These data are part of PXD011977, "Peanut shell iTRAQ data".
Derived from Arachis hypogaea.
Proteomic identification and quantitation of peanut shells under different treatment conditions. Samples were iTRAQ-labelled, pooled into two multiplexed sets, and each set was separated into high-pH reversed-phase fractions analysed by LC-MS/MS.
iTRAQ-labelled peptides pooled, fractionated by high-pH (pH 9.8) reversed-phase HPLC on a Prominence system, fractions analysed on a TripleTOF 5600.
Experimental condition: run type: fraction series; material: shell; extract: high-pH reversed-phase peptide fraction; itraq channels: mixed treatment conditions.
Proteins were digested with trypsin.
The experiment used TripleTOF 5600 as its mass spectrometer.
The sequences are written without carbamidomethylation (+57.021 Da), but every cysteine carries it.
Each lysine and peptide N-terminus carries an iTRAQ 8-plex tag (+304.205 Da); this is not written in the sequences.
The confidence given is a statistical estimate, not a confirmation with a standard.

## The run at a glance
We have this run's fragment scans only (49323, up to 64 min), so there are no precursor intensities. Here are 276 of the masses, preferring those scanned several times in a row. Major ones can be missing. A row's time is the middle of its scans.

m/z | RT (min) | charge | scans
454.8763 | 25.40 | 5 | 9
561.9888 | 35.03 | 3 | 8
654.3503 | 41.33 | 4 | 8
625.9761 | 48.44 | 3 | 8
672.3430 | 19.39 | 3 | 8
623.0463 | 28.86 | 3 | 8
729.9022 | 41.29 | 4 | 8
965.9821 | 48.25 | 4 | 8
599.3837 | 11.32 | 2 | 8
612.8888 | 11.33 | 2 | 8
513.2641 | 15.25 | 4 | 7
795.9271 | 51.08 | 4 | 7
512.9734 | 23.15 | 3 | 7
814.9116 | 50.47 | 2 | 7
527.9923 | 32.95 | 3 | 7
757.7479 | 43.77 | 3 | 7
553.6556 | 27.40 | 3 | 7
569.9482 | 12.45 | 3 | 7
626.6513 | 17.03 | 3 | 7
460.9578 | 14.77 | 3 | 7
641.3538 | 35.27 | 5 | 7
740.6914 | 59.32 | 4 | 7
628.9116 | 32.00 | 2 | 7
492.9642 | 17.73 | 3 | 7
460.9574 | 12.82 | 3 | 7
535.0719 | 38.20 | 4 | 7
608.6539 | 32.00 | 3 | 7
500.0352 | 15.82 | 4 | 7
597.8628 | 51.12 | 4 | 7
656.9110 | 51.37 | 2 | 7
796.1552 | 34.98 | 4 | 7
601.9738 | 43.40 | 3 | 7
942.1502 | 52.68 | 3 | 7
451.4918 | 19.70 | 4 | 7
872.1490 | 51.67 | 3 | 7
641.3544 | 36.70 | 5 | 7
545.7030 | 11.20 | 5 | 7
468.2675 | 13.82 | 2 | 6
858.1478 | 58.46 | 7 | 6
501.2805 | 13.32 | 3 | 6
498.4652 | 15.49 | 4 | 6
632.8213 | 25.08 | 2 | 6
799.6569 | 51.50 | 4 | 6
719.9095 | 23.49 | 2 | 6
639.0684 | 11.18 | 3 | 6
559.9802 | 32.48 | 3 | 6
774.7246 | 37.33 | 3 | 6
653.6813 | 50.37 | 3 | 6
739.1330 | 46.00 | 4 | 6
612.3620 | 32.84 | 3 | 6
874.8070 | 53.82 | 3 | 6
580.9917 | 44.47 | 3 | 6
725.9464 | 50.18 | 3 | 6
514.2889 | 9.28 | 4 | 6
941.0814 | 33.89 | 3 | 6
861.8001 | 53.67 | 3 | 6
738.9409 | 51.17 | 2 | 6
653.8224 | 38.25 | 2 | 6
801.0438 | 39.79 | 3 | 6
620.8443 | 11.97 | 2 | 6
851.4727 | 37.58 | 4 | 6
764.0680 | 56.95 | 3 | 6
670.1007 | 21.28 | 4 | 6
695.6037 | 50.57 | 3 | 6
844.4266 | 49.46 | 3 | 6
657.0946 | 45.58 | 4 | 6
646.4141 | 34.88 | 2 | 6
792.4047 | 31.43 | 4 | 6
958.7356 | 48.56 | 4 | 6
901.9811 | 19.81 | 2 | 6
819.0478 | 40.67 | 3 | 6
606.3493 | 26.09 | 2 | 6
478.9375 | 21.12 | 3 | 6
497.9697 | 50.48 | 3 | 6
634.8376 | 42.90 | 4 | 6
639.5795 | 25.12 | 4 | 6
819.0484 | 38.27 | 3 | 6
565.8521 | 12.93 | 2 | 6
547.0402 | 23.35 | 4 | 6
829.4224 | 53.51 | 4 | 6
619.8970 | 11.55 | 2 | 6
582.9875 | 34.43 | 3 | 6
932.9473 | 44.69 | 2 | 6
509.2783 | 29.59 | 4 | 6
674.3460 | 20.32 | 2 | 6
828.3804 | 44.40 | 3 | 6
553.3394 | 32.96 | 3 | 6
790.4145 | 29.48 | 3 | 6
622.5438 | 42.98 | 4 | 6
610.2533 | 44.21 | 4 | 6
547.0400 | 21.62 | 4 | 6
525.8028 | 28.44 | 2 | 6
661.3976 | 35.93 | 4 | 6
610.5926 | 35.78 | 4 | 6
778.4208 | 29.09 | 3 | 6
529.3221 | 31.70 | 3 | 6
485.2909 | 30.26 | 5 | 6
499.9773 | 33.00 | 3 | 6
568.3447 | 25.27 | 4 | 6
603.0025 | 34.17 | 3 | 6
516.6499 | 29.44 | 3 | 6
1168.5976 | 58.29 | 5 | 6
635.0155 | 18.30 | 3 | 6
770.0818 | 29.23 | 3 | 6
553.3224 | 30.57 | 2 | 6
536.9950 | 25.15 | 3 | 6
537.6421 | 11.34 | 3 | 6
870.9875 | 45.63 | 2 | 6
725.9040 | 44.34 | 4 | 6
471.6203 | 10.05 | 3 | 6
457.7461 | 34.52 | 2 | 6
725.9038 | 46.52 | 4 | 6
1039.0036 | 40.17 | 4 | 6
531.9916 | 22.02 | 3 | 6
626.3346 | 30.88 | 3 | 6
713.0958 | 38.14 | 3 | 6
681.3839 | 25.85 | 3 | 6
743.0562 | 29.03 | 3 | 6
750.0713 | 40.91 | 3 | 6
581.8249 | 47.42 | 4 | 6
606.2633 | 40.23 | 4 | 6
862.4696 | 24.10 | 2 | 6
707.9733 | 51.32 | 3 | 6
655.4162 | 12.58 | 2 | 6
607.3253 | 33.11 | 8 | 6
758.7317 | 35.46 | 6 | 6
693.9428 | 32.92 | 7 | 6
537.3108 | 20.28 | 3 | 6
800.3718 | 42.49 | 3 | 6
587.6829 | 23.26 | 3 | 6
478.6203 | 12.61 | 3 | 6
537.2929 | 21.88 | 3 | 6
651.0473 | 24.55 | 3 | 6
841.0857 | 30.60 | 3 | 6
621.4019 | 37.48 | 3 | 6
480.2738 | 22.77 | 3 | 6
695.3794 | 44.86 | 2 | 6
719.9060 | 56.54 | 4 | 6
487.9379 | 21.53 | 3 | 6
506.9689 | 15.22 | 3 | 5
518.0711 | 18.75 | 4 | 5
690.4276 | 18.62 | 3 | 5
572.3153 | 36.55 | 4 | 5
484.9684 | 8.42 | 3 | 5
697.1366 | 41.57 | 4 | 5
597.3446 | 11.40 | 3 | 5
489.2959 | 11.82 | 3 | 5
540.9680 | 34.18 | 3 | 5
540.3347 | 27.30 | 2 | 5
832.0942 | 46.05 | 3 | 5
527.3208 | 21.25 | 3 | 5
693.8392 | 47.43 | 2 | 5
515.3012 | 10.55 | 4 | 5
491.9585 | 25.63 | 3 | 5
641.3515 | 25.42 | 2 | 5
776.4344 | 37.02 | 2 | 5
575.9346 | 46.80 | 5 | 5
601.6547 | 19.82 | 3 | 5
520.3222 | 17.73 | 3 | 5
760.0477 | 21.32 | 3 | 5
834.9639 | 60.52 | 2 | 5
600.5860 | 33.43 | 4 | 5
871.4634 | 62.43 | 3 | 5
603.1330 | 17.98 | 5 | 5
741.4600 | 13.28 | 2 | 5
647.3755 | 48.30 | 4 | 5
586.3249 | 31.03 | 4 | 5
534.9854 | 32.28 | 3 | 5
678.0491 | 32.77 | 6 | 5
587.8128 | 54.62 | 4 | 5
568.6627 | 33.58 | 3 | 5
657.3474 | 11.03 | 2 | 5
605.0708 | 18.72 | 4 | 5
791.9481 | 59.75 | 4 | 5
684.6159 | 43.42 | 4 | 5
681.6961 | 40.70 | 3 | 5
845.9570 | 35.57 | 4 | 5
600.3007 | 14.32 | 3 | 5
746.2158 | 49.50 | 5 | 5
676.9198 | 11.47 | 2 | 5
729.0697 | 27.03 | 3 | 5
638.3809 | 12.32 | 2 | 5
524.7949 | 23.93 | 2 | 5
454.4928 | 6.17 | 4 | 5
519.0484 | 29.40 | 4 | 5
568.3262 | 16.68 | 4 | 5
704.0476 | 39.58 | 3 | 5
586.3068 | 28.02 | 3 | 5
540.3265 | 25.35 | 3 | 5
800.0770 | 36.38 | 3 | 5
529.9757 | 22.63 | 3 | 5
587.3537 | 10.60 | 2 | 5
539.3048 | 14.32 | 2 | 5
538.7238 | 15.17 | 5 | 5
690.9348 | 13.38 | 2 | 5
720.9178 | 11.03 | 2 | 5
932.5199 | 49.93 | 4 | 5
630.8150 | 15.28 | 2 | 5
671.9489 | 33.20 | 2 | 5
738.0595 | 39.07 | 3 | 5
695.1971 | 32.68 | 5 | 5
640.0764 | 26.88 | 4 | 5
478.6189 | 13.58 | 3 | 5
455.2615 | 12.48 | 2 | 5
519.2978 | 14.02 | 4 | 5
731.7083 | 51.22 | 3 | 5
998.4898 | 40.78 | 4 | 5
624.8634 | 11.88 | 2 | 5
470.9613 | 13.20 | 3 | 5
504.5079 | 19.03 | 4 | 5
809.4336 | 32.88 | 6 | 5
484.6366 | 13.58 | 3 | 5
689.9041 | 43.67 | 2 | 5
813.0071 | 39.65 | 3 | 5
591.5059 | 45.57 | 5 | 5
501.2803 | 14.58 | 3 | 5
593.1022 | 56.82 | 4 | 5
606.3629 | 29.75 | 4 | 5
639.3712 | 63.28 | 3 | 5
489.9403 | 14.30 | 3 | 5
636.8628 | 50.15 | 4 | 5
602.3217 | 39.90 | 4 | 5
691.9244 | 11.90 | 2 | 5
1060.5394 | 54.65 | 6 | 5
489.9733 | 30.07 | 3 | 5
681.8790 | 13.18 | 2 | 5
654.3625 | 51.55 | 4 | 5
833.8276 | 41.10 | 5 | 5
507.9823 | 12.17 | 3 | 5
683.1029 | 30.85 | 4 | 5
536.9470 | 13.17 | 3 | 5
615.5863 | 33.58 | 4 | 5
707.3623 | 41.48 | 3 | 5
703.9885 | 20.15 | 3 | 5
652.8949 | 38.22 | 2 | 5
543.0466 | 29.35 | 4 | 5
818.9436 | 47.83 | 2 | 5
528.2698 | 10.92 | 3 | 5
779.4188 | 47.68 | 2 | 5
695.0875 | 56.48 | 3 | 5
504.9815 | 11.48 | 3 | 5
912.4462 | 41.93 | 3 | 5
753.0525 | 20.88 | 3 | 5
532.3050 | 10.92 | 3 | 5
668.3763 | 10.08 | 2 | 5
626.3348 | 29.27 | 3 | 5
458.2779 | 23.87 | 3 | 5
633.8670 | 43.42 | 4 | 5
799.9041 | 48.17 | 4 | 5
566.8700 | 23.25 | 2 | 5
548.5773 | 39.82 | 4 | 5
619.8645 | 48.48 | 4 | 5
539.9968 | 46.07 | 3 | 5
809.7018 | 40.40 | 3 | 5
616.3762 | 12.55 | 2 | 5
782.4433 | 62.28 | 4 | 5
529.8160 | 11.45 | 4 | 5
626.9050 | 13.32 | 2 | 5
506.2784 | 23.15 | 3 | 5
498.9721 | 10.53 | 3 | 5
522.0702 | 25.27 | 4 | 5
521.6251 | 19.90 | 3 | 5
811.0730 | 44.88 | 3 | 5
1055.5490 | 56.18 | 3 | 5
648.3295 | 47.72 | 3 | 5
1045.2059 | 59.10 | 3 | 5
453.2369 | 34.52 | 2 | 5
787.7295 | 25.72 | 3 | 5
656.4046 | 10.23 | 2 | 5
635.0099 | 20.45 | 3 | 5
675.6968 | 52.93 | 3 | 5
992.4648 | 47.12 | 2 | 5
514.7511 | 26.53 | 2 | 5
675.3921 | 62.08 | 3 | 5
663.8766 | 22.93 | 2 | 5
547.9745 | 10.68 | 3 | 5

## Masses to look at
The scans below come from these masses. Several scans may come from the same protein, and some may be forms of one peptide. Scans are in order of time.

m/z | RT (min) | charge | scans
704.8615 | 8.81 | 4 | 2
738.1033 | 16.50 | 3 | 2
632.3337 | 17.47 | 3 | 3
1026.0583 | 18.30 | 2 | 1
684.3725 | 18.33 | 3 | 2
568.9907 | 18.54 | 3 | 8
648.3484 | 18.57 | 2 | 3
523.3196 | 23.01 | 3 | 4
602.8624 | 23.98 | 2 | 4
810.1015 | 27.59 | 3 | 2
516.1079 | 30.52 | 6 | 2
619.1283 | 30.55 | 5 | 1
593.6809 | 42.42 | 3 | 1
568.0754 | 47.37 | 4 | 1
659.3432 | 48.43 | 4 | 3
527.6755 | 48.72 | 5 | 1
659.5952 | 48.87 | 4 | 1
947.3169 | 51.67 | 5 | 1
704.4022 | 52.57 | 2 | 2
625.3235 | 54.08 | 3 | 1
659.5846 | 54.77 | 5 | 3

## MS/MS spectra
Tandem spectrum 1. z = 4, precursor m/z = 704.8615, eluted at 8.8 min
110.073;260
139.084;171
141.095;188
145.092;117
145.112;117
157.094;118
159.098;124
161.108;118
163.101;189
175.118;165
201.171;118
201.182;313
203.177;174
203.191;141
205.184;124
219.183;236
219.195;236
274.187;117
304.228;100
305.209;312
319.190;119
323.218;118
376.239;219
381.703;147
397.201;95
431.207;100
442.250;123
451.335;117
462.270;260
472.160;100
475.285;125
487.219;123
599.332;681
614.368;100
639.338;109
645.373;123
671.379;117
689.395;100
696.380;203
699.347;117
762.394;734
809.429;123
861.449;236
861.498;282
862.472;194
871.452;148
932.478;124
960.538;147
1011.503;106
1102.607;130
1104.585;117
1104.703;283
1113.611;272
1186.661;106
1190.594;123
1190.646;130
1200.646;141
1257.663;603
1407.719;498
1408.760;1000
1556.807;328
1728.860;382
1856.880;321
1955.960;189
Ranked matches: {"AVVRPGGGDSGPSDGDQVVYHSTVR": "99%"}
Source protein: peptidylprolyl isomerase (Ahy_A01g003269, A0A445ESI2)
Labelled peaks: imm(H) at 110.073, y_1 at 175.118, y_2 at 274.187, y_6(2+) at 381.703, y_4 at 462.270, y_5 at 599.332, y_6 at 762.394, y_7 at 861.449, y_8 at 960.538, b_9 at 1113.611, b_10 at 1200.646, b_11 at 1257.663, b_14 at 1556.807, b_16 at 1728.860, b_17 at 1856.880, b_18 at 1955.960

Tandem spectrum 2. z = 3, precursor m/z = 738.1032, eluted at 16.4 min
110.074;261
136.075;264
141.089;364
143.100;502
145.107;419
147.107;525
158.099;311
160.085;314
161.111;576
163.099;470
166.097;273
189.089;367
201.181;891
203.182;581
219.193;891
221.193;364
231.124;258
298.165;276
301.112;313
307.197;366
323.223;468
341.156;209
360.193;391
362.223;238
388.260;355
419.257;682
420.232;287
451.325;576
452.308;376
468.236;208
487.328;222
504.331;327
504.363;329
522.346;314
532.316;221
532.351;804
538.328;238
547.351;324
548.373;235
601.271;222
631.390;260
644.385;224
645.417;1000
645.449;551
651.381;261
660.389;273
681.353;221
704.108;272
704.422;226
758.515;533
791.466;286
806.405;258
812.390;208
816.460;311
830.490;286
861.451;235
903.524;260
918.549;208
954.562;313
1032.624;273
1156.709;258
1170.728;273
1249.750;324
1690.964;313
Ranked matches: no confident match

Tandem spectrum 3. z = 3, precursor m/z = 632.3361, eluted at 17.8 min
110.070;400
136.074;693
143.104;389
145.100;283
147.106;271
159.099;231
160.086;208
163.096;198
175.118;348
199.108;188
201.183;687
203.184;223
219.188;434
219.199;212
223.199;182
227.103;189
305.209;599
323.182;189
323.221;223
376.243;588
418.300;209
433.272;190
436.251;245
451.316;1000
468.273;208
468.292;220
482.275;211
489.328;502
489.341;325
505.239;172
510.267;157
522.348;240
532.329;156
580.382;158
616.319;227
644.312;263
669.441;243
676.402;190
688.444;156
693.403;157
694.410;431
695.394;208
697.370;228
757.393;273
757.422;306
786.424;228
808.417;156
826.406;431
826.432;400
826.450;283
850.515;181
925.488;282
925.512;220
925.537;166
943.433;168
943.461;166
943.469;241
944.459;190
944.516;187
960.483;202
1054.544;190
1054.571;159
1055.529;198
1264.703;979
Ranked matches: {"YAGTEVEFN(+0.98)GAK": "90%"}
Source protein: 20 kDa chaperonin, chloroplastic (Ahy_A03g010753, A0A445DND4)
Labelled peaks: imm(Y) at 136.074, intact tag at 305.209, y_1 at 451.316, b_1 at 468.273, y_2 at 522.348, y_4 at 694.410, b_4 at 697.370, b_5-H2O at 808.417, b_5 at 826.432, b_6 at 925.488, b_7 at 1054.544

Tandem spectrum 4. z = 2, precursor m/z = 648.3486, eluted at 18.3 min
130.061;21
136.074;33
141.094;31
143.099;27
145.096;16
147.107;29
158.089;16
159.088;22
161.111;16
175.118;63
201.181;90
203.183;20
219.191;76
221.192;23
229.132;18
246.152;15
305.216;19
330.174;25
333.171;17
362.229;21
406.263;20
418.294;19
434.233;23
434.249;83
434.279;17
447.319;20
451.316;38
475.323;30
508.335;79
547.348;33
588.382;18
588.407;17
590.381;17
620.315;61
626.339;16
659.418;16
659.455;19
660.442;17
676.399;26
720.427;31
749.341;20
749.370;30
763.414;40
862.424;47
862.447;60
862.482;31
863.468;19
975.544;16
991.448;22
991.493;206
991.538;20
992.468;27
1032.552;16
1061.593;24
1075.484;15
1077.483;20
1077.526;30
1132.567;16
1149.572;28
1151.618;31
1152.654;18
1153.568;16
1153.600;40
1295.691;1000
Ranked matches: {"EIESWTAR": "90%"}
Source protein: 30S ribosomal protein S8, chloroplastic (Ahy_B09g100076, A0A444XVM3)
Labelled peaks: y_1 at 175.118, y_2-NH3 at 229.132, y_2 at 246.152, y_3-NH3 at 330.174, a_1 at 406.263, b_1 at 434.249, b_2 at 547.348, y_5 at 620.315, y_6 at 749.370, b_4 at 763.414, y_7 at 862.447, p at 1295.691

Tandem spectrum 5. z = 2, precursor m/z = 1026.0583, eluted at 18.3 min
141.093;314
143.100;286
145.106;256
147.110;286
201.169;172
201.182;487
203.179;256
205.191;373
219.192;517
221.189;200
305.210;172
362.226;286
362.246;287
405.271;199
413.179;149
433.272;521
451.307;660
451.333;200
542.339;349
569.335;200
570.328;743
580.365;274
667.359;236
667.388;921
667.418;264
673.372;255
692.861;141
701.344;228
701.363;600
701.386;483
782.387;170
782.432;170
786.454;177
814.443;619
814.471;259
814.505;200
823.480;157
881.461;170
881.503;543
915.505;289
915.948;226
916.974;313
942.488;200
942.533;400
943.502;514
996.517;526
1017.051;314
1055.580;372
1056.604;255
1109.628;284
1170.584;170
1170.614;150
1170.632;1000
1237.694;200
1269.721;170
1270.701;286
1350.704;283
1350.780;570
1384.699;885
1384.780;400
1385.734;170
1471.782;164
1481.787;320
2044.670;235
Ranked matches: {"GAHMLQIDVDSEK": "99%"}
Source protein: Methanethiol oxidase (Ahy_B04g069106, A0A444ZBQ0)
Labelled peaks: intact tag at 305.210, a_2 at 405.271, b_2 at 433.272, a_3 at 542.339, b_3 at 570.328, y_2 at 580.365, y_9-NH3(2+) at 667.359, y_3 at 667.388, a_4 at 673.372, b_10(2+) at 692.861, b_4 at 701.363, y_4 at 782.432, a_5 at 786.454, b_5 at 814.443, y_5 at 881.503, y_6 at 996.517, p-H2O(2+) at 1017.051, b_7 at 1055.580, b_8 at 1170.632, b_10 at 1384.699, y_10 at 1481.787

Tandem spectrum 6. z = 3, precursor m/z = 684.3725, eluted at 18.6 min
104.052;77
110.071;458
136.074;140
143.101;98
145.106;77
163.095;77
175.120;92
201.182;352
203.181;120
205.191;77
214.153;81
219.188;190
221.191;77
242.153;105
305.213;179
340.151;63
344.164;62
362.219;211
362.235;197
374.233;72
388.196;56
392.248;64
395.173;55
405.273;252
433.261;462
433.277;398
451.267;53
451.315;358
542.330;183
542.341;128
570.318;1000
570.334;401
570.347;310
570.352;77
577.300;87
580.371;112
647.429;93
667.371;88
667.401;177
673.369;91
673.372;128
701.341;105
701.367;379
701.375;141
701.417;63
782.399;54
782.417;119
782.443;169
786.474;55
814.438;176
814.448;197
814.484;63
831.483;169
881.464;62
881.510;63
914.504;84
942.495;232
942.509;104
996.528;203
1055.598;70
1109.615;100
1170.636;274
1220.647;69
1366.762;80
Same neutral mass as scan 5, in a different charge state and at about the same time. The peaks in common include that scan's b_5, b_7, b_8, y_2, y_3, y_4, y_5 and y_6.
Ranked matches: {"GAHMLQIDVDSEK": "99%"}
Source protein: Methanethiol oxidase (Ahy_B04g069106, A0A444ZBQ0)
Labelled peaks: imm(M) at 104.052, imm(H) at 110.071, LQ internal at 242.153, intact tag at 305.213, b_1 at 362.235, a_2 at 405.273, b_2 at 433.277, y_1 at 451.315, a_3 at 542.330, b_3 at 570.334, b_8-NH3(2+) at 577.300, y_2 at 580.371, y_9-NH3(2+) at 667.371, y_3 at 667.401, b_4 at 701.367, y_4 at 782.417, b_5 at 814.448, y_5 at 881.510, b_6 at 942.509, y_6 at 996.528, b_7 at 1055.598, y_7 at 1109.615, b_8 at 1170.636, y_8-NH3 at 1220.647

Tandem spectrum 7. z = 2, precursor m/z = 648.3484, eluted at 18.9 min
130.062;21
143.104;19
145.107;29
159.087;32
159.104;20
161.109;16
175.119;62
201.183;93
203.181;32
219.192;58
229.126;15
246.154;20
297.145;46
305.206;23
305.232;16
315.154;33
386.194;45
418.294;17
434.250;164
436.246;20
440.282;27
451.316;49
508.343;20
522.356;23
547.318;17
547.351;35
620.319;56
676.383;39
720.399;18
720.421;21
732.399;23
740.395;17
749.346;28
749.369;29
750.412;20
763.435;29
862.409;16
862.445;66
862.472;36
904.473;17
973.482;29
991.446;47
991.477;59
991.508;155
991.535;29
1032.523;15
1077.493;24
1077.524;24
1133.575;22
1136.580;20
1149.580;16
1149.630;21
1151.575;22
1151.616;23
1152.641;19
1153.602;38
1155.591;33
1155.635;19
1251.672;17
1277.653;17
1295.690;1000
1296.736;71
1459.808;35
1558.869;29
The same precursor as scan 4. Recurring here: that scan's b_1, y_1, y_2, y_5, y_6 and y_7.
Ranked matches: {"EIESWTAR": "90%"}
Source protein: 30S ribosomal protein S8, chloroplastic (Ahy_B09g100076, A0A444XVM3)
Labelled peaks: y_1 at 175.119, y_2-NH3 at 229.126, y_2 at 246.154, b_1 at 434.250, y_5 at 620.319, b_3 at 676.383, y_6 at 749.369, y_7 at 862.445, b_6-H2O at 1032.523, p at 1295.690

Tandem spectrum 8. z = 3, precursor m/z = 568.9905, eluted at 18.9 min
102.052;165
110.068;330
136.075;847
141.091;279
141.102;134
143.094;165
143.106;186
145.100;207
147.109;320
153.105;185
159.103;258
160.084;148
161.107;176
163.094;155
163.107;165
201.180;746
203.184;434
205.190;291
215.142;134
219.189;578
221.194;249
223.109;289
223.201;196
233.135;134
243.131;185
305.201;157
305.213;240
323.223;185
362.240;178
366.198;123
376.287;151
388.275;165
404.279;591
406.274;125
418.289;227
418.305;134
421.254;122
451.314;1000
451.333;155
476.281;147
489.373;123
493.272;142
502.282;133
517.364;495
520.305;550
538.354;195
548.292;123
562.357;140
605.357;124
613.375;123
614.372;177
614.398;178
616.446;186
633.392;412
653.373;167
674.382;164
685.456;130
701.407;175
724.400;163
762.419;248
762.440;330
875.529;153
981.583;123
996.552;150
Ranked matches: {"TNLELESYK": "99%"}
Source protein: AAA+ ATPase domain-containing protein (Ahy_B06g081011, A0A444YJW3)
Labelled peaks: imm(Y) at 136.075, intact tag at 305.213, y_1 at 451.314, b_2 at 520.305, y_2 at 614.372, b_3 at 633.392, y_3 at 701.407, b_4 at 762.440, b_5 at 875.529

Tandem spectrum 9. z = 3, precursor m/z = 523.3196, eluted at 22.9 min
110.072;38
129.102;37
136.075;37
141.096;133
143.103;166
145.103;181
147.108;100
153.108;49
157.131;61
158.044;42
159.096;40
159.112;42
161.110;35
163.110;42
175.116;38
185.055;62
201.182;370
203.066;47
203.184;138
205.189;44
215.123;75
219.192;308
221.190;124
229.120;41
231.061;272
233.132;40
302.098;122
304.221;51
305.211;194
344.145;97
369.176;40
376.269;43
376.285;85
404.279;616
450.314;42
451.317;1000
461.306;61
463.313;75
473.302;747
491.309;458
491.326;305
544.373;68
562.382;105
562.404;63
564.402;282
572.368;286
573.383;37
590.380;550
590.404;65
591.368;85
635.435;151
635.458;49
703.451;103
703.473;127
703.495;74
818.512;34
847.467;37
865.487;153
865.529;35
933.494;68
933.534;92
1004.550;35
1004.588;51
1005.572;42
Ranked matches: {"VSVLN(+0.98)DALK": "98%"}
Source protein: 30S ribosomal protein S8, chloroplastic (Ahy_B09g100076, A0A444XVM3)
Labelled peaks: N(+0.98)D-CO internal at 203.066, LN(+0.98) internal at 229.120, N(+0.98)D internal at 231.061, N(+0.98)DA internal at 302.098, intact tag at 305.211, LN(+0.98)D internal at 344.145, a_1 at 376.285, b_1 at 404.279, y_1 at 451.317, a_2 at 463.313, b_2-H2O at 473.302, b_2 at 491.309, a_3 at 562.382, y_2 at 564.402, b_3-H2O at 572.368, b_3 at 590.380, y_3 at 635.435, b_4 at 703.473, y_5-H2O at 847.467, y_5 at 865.487, b_7 at 1004.550

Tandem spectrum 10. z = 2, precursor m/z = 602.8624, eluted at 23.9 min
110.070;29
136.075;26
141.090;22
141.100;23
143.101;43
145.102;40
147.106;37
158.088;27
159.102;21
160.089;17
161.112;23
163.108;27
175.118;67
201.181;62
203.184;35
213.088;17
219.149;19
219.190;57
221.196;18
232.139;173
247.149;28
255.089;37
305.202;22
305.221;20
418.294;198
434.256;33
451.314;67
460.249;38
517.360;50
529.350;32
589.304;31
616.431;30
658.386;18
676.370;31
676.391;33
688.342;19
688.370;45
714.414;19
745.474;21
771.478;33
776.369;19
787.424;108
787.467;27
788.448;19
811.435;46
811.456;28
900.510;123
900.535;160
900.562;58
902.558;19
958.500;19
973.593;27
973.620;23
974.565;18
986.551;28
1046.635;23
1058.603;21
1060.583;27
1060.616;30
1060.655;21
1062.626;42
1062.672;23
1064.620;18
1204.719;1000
Ranked matches: {"IVVELN(+0.98)GR": "98%"}
Source protein: 30S ribosomal protein S8, chloroplastic (Ahy_B09g100076, A0A444XVM3)
Labelled peaks: y_1 at 175.118, y_2 at 232.139, b_1 at 418.294, y_4 at 460.249, b_2 at 517.360, y_5 at 589.304, b_3 at 616.431, y_6 at 688.370, b_4 at 745.474, y_7 at 787.424, b_6 at 973.593, p at 1204.719

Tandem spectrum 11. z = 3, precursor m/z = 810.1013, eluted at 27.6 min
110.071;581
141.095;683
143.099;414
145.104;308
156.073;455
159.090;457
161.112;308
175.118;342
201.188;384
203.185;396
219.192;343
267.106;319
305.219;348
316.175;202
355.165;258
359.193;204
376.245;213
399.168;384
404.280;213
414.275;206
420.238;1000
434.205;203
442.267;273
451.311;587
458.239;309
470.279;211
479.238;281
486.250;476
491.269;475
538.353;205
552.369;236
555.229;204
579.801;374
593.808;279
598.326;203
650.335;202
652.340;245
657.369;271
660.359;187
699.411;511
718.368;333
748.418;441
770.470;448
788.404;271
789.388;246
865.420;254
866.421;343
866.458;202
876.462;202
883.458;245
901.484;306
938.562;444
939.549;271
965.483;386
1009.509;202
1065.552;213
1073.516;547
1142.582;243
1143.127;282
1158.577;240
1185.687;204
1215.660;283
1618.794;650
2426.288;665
Ranked matches: {"HNTMISTSWGAPAAFTK": "99%"}
Source protein: Methanethiol oxidase (Ahy_B04g069106, A0A444ZBQ0)
Labelled peaks: imm(H) at 110.071, imm(W) at 159.090, a_1 at 414.275, b_1 at 442.267, y_1 at 451.311, b_6-NH3(2+) at 486.250, y_2 at 552.369, b_8-H2O(2+) at 579.801, b_3 at 657.369, y_4 at 770.470, b_4 at 788.404, b_14(2+) at 865.420, b_5 at 901.484, y_6 at 938.562, b_8-H2O at 1158.577

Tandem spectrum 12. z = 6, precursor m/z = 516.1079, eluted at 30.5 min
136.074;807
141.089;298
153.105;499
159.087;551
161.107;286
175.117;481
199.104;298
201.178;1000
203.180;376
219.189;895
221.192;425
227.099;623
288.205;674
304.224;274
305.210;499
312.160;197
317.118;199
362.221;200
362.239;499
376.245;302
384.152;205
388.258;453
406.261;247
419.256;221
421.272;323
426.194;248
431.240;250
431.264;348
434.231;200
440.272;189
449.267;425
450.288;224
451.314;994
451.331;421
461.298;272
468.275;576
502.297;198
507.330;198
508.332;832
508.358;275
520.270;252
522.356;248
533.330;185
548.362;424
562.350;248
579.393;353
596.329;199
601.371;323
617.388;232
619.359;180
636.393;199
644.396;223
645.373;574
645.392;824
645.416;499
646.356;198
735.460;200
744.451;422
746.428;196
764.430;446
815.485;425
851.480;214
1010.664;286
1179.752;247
Ranked matches: {"GSPVVAVGEDGQTWQTDVPEVQGK": "90%"}
Source protein: Methanethiol oxidase (Ahy_B04g069106, A0A444ZBQ0)
Labelled peaks: intact tag at 305.210, a_2 at 421.272, b_2 at 449.267, y_1 at 451.314, y_2 at 508.332, y_3-NH3 at 619.359, y_3 at 636.393, y_4 at 735.460, b_5 at 744.451, b_6 at 815.485

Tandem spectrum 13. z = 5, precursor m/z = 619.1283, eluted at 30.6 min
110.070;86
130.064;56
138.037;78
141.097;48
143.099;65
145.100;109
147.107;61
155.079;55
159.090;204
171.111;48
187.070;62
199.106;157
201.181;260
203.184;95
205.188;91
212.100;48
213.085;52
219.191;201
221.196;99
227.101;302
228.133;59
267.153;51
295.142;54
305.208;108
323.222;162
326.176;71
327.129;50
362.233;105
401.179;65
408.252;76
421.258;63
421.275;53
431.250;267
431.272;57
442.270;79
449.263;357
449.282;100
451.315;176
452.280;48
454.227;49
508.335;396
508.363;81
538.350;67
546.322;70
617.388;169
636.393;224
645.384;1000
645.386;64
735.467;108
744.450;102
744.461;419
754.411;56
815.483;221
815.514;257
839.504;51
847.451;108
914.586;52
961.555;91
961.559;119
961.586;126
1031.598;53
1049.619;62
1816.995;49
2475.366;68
The same neutral mass as scan 12, in a different charge state and at about the same time. The peaks in common include that scan's b_2, b_5, b_6, y_1, y_2, y_3 and y_4.
Ranked matches: {"GSPVVAVGEDGQTWQTDVPEVQGK": "90%"}
Source protein: Methanethiol oxidase (Ahy_B04g069106, A0A444ZBQ0)
Labelled peaks: imm(W) at 159.090, AVG internal at 228.133, b_1 at 362.233, a_2 at 421.275, b_2-H2O at 431.250, b_2 at 449.263, y_1 at 451.315, PEVQ internal at 454.227, y_2 at 508.335, b_3 at 546.322, a_4 at 617.388, y_3 at 636.393, b_4 at 645.386, y_4 at 735.467, b_5 at 744.461, b_6 at 815.483, y_6 at 961.559

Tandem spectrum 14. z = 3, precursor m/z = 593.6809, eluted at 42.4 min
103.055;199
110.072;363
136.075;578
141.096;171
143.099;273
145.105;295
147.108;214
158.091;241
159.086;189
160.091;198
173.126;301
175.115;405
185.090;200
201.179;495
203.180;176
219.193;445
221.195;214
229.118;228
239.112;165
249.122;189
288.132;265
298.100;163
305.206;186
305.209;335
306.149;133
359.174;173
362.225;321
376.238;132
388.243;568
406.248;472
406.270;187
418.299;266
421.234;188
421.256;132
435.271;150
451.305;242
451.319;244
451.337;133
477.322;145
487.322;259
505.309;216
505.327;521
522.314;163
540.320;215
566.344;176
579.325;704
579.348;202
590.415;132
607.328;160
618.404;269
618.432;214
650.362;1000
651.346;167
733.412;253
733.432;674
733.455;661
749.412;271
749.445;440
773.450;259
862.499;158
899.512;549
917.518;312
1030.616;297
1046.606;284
Ranked matches: {"TVIDPSLVAGFTVR": "99%"}
Source protein: ATP synthase delta chain (Ahy_B01g054294, A0A445ATN6)
Labelled peaks: y_1-NH3 at 158.091, b_2-H2O at 487.322, b_2 at 505.327, y_5 at 579.325, a_3 at 590.415, b_3 at 618.404, y_6 at 650.362, b_4 at 733.432, y_7 at 749.445, y_8 at 862.499, b_6-H2O at 899.512, b_6 at 917.518, b_7 at 1030.616, y_10 at 1046.606

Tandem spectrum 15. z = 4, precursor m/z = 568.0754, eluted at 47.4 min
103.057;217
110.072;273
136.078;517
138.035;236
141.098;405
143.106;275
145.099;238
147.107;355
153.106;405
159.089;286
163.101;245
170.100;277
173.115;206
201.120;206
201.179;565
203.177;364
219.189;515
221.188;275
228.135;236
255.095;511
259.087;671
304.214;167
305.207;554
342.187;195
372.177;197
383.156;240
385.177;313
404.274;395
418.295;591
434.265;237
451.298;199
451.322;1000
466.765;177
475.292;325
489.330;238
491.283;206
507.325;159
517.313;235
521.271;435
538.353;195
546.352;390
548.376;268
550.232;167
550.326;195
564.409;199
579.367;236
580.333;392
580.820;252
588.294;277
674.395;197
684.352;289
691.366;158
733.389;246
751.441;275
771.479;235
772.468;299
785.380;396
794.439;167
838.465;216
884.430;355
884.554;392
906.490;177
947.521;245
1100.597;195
Ranked matches: {"LAGPQLVQM(+15.99)FIGDGAK": "90%"}
Source protein: AAA+ ATPase domain-containing protein (Ahy_B06g081011, A0A444YJW3)
Labelled peaks: b_1 at 418.295, y_1 at 451.322, b_2 at 489.330, b_3 at 546.352, y_3 at 579.367, b_5 at 771.479, b_6 at 884.554

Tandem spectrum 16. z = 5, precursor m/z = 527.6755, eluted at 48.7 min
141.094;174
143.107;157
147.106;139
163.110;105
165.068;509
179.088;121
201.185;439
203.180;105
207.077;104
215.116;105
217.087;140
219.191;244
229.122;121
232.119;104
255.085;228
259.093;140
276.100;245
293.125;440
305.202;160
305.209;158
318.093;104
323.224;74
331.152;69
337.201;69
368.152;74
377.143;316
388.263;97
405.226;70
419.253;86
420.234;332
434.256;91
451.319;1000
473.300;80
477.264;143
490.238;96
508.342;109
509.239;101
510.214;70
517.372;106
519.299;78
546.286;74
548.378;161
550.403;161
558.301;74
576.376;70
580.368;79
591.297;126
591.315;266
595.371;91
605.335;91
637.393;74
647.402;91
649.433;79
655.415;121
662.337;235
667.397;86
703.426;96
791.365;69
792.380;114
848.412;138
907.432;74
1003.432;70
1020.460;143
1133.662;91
Ranked matches: {"DGNAEGN(+0.98)GFLLLDSDFNVK": "80%", "something else": "20%"}
Source protein: Methanethiol oxidase (Ahy_B04g069106, A0A444ZBQ0), if the peptide is right
Labelled peaks: DSD internal at 318.093, b_1 at 420.234, y_1 at 451.319, b_2 at 477.264, b_3 at 591.297, y_3-NH3 at 647.402, b_4 at 662.337, b_6 at 848.412, b_8-NH3 at 1003.432, b_8 at 1020.460

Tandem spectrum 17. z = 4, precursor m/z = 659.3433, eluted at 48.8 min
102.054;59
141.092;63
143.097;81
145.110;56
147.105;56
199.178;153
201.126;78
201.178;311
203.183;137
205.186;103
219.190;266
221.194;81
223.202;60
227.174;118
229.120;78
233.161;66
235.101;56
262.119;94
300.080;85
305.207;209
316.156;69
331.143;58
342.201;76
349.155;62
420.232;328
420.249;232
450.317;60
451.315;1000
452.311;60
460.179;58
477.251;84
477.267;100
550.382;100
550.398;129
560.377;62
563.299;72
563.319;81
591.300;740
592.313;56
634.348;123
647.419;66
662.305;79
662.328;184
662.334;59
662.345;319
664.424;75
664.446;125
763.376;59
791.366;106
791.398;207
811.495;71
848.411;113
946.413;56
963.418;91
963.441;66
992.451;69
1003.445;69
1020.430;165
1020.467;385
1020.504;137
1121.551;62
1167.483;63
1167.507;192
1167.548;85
Ranked matches: {"DGNAEGN(+0.98)GFLLLDSDFNVK": "98%"}
Source protein: Methanethiol oxidase (Ahy_B04g069106, A0A444ZBQ0)
Labelled peaks: imm(E) at 102.054, LL-CO internal at 199.178, LL internal at 227.174, LD internal at 229.120, FN internal at 262.119, LLD internal at 342.201, b_1 at 420.232, y_1 at 451.315, b_2 at 477.267, y_2 at 550.382, a_3 at 563.299, b_3 at 591.300, a_4 at 634.348, b_4 at 662.345, y_3 at 664.424, b_5 at 791.398, y_4 at 811.495, b_6 at 848.411, b_7-NH3 at 946.413, b_7 at 963.441, a_8 at 992.451, b_8-NH3 at 1003.445, b_8 at 1020.467, b_9 at 1167.507

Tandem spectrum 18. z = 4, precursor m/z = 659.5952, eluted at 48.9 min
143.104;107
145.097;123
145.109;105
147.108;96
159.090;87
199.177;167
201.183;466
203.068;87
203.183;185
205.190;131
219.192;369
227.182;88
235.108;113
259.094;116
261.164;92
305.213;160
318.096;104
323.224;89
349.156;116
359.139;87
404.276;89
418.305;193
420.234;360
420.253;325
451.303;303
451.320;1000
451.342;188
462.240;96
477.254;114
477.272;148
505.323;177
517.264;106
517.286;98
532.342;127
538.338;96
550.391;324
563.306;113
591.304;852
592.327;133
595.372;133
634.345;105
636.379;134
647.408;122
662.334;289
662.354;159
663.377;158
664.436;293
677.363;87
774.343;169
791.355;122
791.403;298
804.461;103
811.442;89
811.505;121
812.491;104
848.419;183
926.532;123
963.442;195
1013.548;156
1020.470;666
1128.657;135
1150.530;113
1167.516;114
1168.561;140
Ranked matches: {"DGNAEGN(+0.98)GFLLLDSDFNVK selected as M+1": "90%"}
Source protein: Methanethiol oxidase (Ahy_B04g069106, A0A444ZBQ0)
Labelled peaks: DS internal at 203.068, FL internal at 261.164, intact tag at 305.213, DSD internal at 318.096, b_1 at 420.234, y_1 at 451.320, b_2 at 477.254, y_2 at 550.391, a_3 at 563.306, b_3 at 591.304, a_4 at 634.345, y_3-NH3 at 647.408, b_4 at 662.334, y_3 at 664.436, b_5-NH3 at 774.343, b_5 at 791.403, y_4 at 811.505, b_6 at 848.419, y_5 at 926.532, b_7 at 963.442, y_6 at 1013.548, b_8 at 1020.470, b_9 at 1167.516

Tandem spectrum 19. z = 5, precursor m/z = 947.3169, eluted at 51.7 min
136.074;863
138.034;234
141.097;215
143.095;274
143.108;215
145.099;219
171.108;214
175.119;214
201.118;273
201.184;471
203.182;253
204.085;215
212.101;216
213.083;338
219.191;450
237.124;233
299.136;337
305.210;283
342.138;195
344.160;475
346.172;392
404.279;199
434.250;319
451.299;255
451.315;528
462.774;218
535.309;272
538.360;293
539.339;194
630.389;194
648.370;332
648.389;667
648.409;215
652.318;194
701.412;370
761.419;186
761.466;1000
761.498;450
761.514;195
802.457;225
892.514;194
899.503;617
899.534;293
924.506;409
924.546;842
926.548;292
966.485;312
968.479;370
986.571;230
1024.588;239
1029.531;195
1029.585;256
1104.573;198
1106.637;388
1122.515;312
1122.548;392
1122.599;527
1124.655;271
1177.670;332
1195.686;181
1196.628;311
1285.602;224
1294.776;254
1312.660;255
Ranked matches: {"ETLIYVTAVYTGTGVQKPDYLATVDIDPNSPTYSK": "90%"}
Source protein: Methanethiol oxidase (Ahy_B04g069106, A0A444ZBQ0)
Labelled peaks: imm(Y) at 136.074, PNS internal at 299.136, intact tag at 305.210, b_1 at 434.250, y_1 at 451.315, b_2 at 535.309, y_2 at 538.360, b_3-H2O at 630.389, b_3 at 648.389, y_3 at 701.412, b_4 at 761.466, y_4 at 802.457, y_5 at 899.503, b_5 at 924.546, b_7-H2O at 1106.637, b_7 at 1124.655, b_8-H2O at 1177.670, b_8 at 1195.686, b_9 at 1294.776, y_9 at 1312.660

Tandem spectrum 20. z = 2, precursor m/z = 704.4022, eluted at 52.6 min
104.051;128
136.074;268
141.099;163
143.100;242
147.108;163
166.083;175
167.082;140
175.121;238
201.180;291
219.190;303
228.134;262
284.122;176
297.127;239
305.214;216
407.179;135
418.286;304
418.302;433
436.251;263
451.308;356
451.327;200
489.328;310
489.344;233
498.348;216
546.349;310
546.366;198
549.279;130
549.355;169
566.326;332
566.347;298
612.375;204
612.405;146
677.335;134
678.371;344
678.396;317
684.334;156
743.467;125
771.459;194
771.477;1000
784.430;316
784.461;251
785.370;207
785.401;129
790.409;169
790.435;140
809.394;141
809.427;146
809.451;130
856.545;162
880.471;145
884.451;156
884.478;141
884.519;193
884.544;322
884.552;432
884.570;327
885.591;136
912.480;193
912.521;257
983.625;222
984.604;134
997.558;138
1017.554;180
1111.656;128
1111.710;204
Relative to scan 15, this peptide measures about 861.48 Da lighter. The peaks in common include scan 15's b_1, b_2, b_3 and b_6.
Ranked matches: {"LAGPQLVQMF": "99%"}
Source protein: AAA+ ATPase domain-containing protein (Ahy_B06g081011, A0A444YJW3)
Labelled peaks: imm(M) at 104.051, y_1 at 166.083, y_2 at 297.127, b_1 at 418.302, b_2 at 489.328, b_3 at 546.349, a_5 at 743.467, b_5 at 771.459, a_6 at 856.545, b_6 at 884.552, b_7 at 983.625, b_8 at 1111.656

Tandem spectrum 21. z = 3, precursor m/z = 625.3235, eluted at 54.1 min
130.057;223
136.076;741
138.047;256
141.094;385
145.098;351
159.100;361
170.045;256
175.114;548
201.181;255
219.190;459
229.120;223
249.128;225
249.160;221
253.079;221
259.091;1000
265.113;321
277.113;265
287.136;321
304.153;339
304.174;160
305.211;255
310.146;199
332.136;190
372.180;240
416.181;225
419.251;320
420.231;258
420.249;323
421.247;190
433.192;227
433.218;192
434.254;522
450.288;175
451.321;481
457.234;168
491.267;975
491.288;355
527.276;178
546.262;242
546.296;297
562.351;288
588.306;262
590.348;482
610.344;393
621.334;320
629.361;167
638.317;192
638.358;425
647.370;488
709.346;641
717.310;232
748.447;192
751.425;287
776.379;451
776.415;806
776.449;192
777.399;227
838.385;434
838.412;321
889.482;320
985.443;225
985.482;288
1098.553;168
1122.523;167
Ranked matches: {"EGVGELFEYLEER": "99%"}
Source protein: 5'-nucleotidase (Ahy_B09g098454, A0A444XRX0)
Labelled peaks: imm(Y) at 136.076, y_2-NH3 at 287.136, LEE internal at 372.180, y_3-NH3 at 416.181, b_1 at 434.254, b_2 at 491.288, y_4 at 546.296, a_3 at 562.351, b_3 at 590.348, b_4-H2O at 629.361, b_4 at 647.370, y_5 at 709.346, b_5 at 776.415, y_6 at 838.385, b_6 at 889.482, y_7 at 985.482, y_8 at 1098.553

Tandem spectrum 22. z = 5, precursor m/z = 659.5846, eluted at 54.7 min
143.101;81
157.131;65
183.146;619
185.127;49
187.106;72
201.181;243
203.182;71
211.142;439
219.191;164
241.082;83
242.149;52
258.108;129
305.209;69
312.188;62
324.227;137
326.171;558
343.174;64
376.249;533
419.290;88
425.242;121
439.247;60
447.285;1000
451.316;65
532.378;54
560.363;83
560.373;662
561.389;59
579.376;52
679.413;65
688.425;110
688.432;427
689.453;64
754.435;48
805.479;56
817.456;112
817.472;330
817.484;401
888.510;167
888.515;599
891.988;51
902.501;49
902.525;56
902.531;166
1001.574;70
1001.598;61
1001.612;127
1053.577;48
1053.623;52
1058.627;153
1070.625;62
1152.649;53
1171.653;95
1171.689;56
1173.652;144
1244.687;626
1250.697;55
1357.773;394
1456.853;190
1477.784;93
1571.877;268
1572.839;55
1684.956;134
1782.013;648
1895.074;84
Ranked matches: {"AALQEALSTPILPLDVLADRPPEQK": "99%"}
Source protein: Translocon-associated protein subunit beta (Ahy_A06g029562, A0A445CTT8)
Labelled peaks: AL internal at 185.127, PI internal at 211.142, LQ internal at 242.149, QE internal at 258.108, PIL internal at 324.227, PLD internal at 326.171, ADR internal at 343.174, b_1 at 376.249, a_2 at 419.290, PLDV internal at 425.242, b_2 at 447.285, y_1 at 451.316, a_3 at 532.378, b_3 at 560.373, y_2 at 579.376, b_4 at 688.432, y_4 at 805.479, b_5 at 817.472, b_6 at 888.510, y_5 at 902.525, b_7 at 1001.598, y_6 at 1058.627, b_8-H2O at 1070.625, b_9-H2O at 1171.653, y_7 at 1173.652, y_8 at 1244.687, y_9 at 1357.773, y_10 at 1456.853, y_11 at 1571.877, y_12 at 1684.956, y_13 at 1782.013, y_14 at 1895.074

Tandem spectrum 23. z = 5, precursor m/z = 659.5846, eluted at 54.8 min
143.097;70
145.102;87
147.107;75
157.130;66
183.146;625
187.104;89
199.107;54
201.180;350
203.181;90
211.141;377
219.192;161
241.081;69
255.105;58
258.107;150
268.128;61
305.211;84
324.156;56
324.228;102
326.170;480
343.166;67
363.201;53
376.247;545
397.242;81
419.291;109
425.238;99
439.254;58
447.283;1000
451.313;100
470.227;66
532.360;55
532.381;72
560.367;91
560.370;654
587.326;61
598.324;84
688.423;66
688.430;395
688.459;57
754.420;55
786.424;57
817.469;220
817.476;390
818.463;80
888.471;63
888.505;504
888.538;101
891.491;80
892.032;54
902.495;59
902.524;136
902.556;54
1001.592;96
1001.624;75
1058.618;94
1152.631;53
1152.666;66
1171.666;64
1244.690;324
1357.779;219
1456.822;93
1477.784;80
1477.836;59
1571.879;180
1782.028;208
The same precursor as scan 22 and at about the same time. Shared peaks include scan 22's y_1, y_5, y_6, y_8, y_9, y_10, y_11 and y_13.
Ranked matches: {"AALQEALSTPILPLDVLADRPPEQK": "99%"}
Source protein: Translocon-associated protein subunit beta (Ahy_A06g029562, A0A445CTT8)
Labelled peaks: TP internal at 199.107, PI internal at 211.141, QE internal at 258.107, intact tag at 305.211, PPE internal at 324.156, PIL internal at 324.228, PLD internal at 326.170, b_1 at 376.247, a_2 at 419.291, PLDV internal at 425.238, LPLD internal at 439.254, b_2 at 447.283, y_1 at 451.313, a_3 at 532.381, b_3 at 560.370, y_7(2+) at 587.326, b_4 at 688.430, y_11(2+) at 786.424, b_5 at 817.469, b_6 at 888.505, y_13(2+) at 891.491, y_5 at 902.524, b_7 at 1001.592, y_6 at 1058.618, b_9-H2O at 1171.666, y_8 at 1244.690, y_9 at 1357.779, y_10 at 1456.822, y_11 at 1571.879, y_13 at 1782.028

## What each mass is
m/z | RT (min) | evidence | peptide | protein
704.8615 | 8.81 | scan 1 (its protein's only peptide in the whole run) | AVVRPGGGDSGPSDGDQVVYHSTVR | peptidylprolyl isomerase (A0A445ESI2) (rests on one peptide)
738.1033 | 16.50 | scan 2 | unassigned | -
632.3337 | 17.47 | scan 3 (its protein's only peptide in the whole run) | YAGTEVEFN(+0.98)GAK | 20 kDa chaperonin, chloroplastic (A0A445DND4) (rests on one peptide)
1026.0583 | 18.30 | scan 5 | GAHMLQIDVDSEK | Methanethiol oxidase (A0A444ZBQ0)
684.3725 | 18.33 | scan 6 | GAHMLQIDVDSEK | Methanethiol oxidase (A0A444ZBQ0)
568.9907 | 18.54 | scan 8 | TNLELESYK | AAA+ ATPase domain-containing protein (A0A444YJW3)
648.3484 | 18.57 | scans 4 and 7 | EIESWTAR | 30S ribosomal protein S8, chloroplastic (A0A444XVM3)
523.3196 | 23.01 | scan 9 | VSVLN(+0.98)DALK | 30S ribosomal protein S8, chloroplastic (A0A444XVM3)
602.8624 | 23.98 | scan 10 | IVVELN(+0.98)GR | 30S ribosomal protein S8, chloroplastic (A0A444XVM3)
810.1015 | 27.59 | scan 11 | HNTMISTSWGAPAAFTK | Methanethiol oxidase (A0A444ZBQ0)
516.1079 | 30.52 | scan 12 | GSPVVAVGEDGQTWQTDVPEVQGK | Methanethiol oxidase (A0A444ZBQ0)
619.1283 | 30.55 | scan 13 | GSPVVAVGEDGQTWQTDVPEVQGK | Methanethiol oxidase (A0A444ZBQ0)
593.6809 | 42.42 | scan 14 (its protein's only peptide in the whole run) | TVIDPSLVAGFTVR | ATP synthase delta chain (A0A445ATN6) (rests on one peptide)
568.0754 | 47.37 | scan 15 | LAGPQLVQM(+15.99)FIGDGAK | AAA+ ATPase domain-containing protein (A0A444YJW3)
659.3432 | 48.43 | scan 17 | DGNAEGN(+0.98)GFLLLDSDFNVK | Methanethiol oxidase (A0A444ZBQ0)
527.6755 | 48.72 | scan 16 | DGNAEGN(+0.98)GFLLLDSDFNVK (uncertain) | Methanethiol oxidase (A0A444ZBQ0), if the peptide is right
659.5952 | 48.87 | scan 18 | DGNAEGN(+0.98)GFLLLDSDFNVK selected as M+1 | Methanethiol oxidase (A0A444ZBQ0)
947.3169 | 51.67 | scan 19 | ETLIYVTAVYTGTGVQKPDYLATVDIDPNSPTYSK | Methanethiol oxidase (A0A444ZBQ0)
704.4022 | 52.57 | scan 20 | LAGPQLVQMF | AAA+ ATPase domain-containing protein (A0A444YJW3)
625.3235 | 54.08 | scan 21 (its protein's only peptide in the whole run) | EGVGELFEYLEER | 5'-nucleotidase (A0A444XRX0) (rests on one peptide)
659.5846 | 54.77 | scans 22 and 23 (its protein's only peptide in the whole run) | AALQEALSTPILPLDVLADRPPEQK | Translocon-associated protein subunit beta (A0A445CTT8) (rests on one peptide)

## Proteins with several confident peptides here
- Scans 4, 7, 9 and 10: 3 peptides of 30S ribosomal protein S8, chloroplastic (Ahy_B09g100076, A0A444XVM3). These scans cover residues 65-73, 122-129 and 146-153 of its 191 residues.
- Scans 5, 6, 11, 12, 13, 17, 18 and 19: 5 peptides of Methanethiol oxidase (Ahy_B04g069106, A0A444ZBQ0). These scans cover residues 30-64, 162-180, 202-218, 384-407 and 447-459 of its 498 residues. Scan 16 may belong here too.
- Scans 8, 15 and 20: 3 peptides of AAA+ ATPase domain-containing protein (Ahy_B06g081011, A0A444YJW3). These scans cover residues 61-69 and 251-266 of its 439 residues.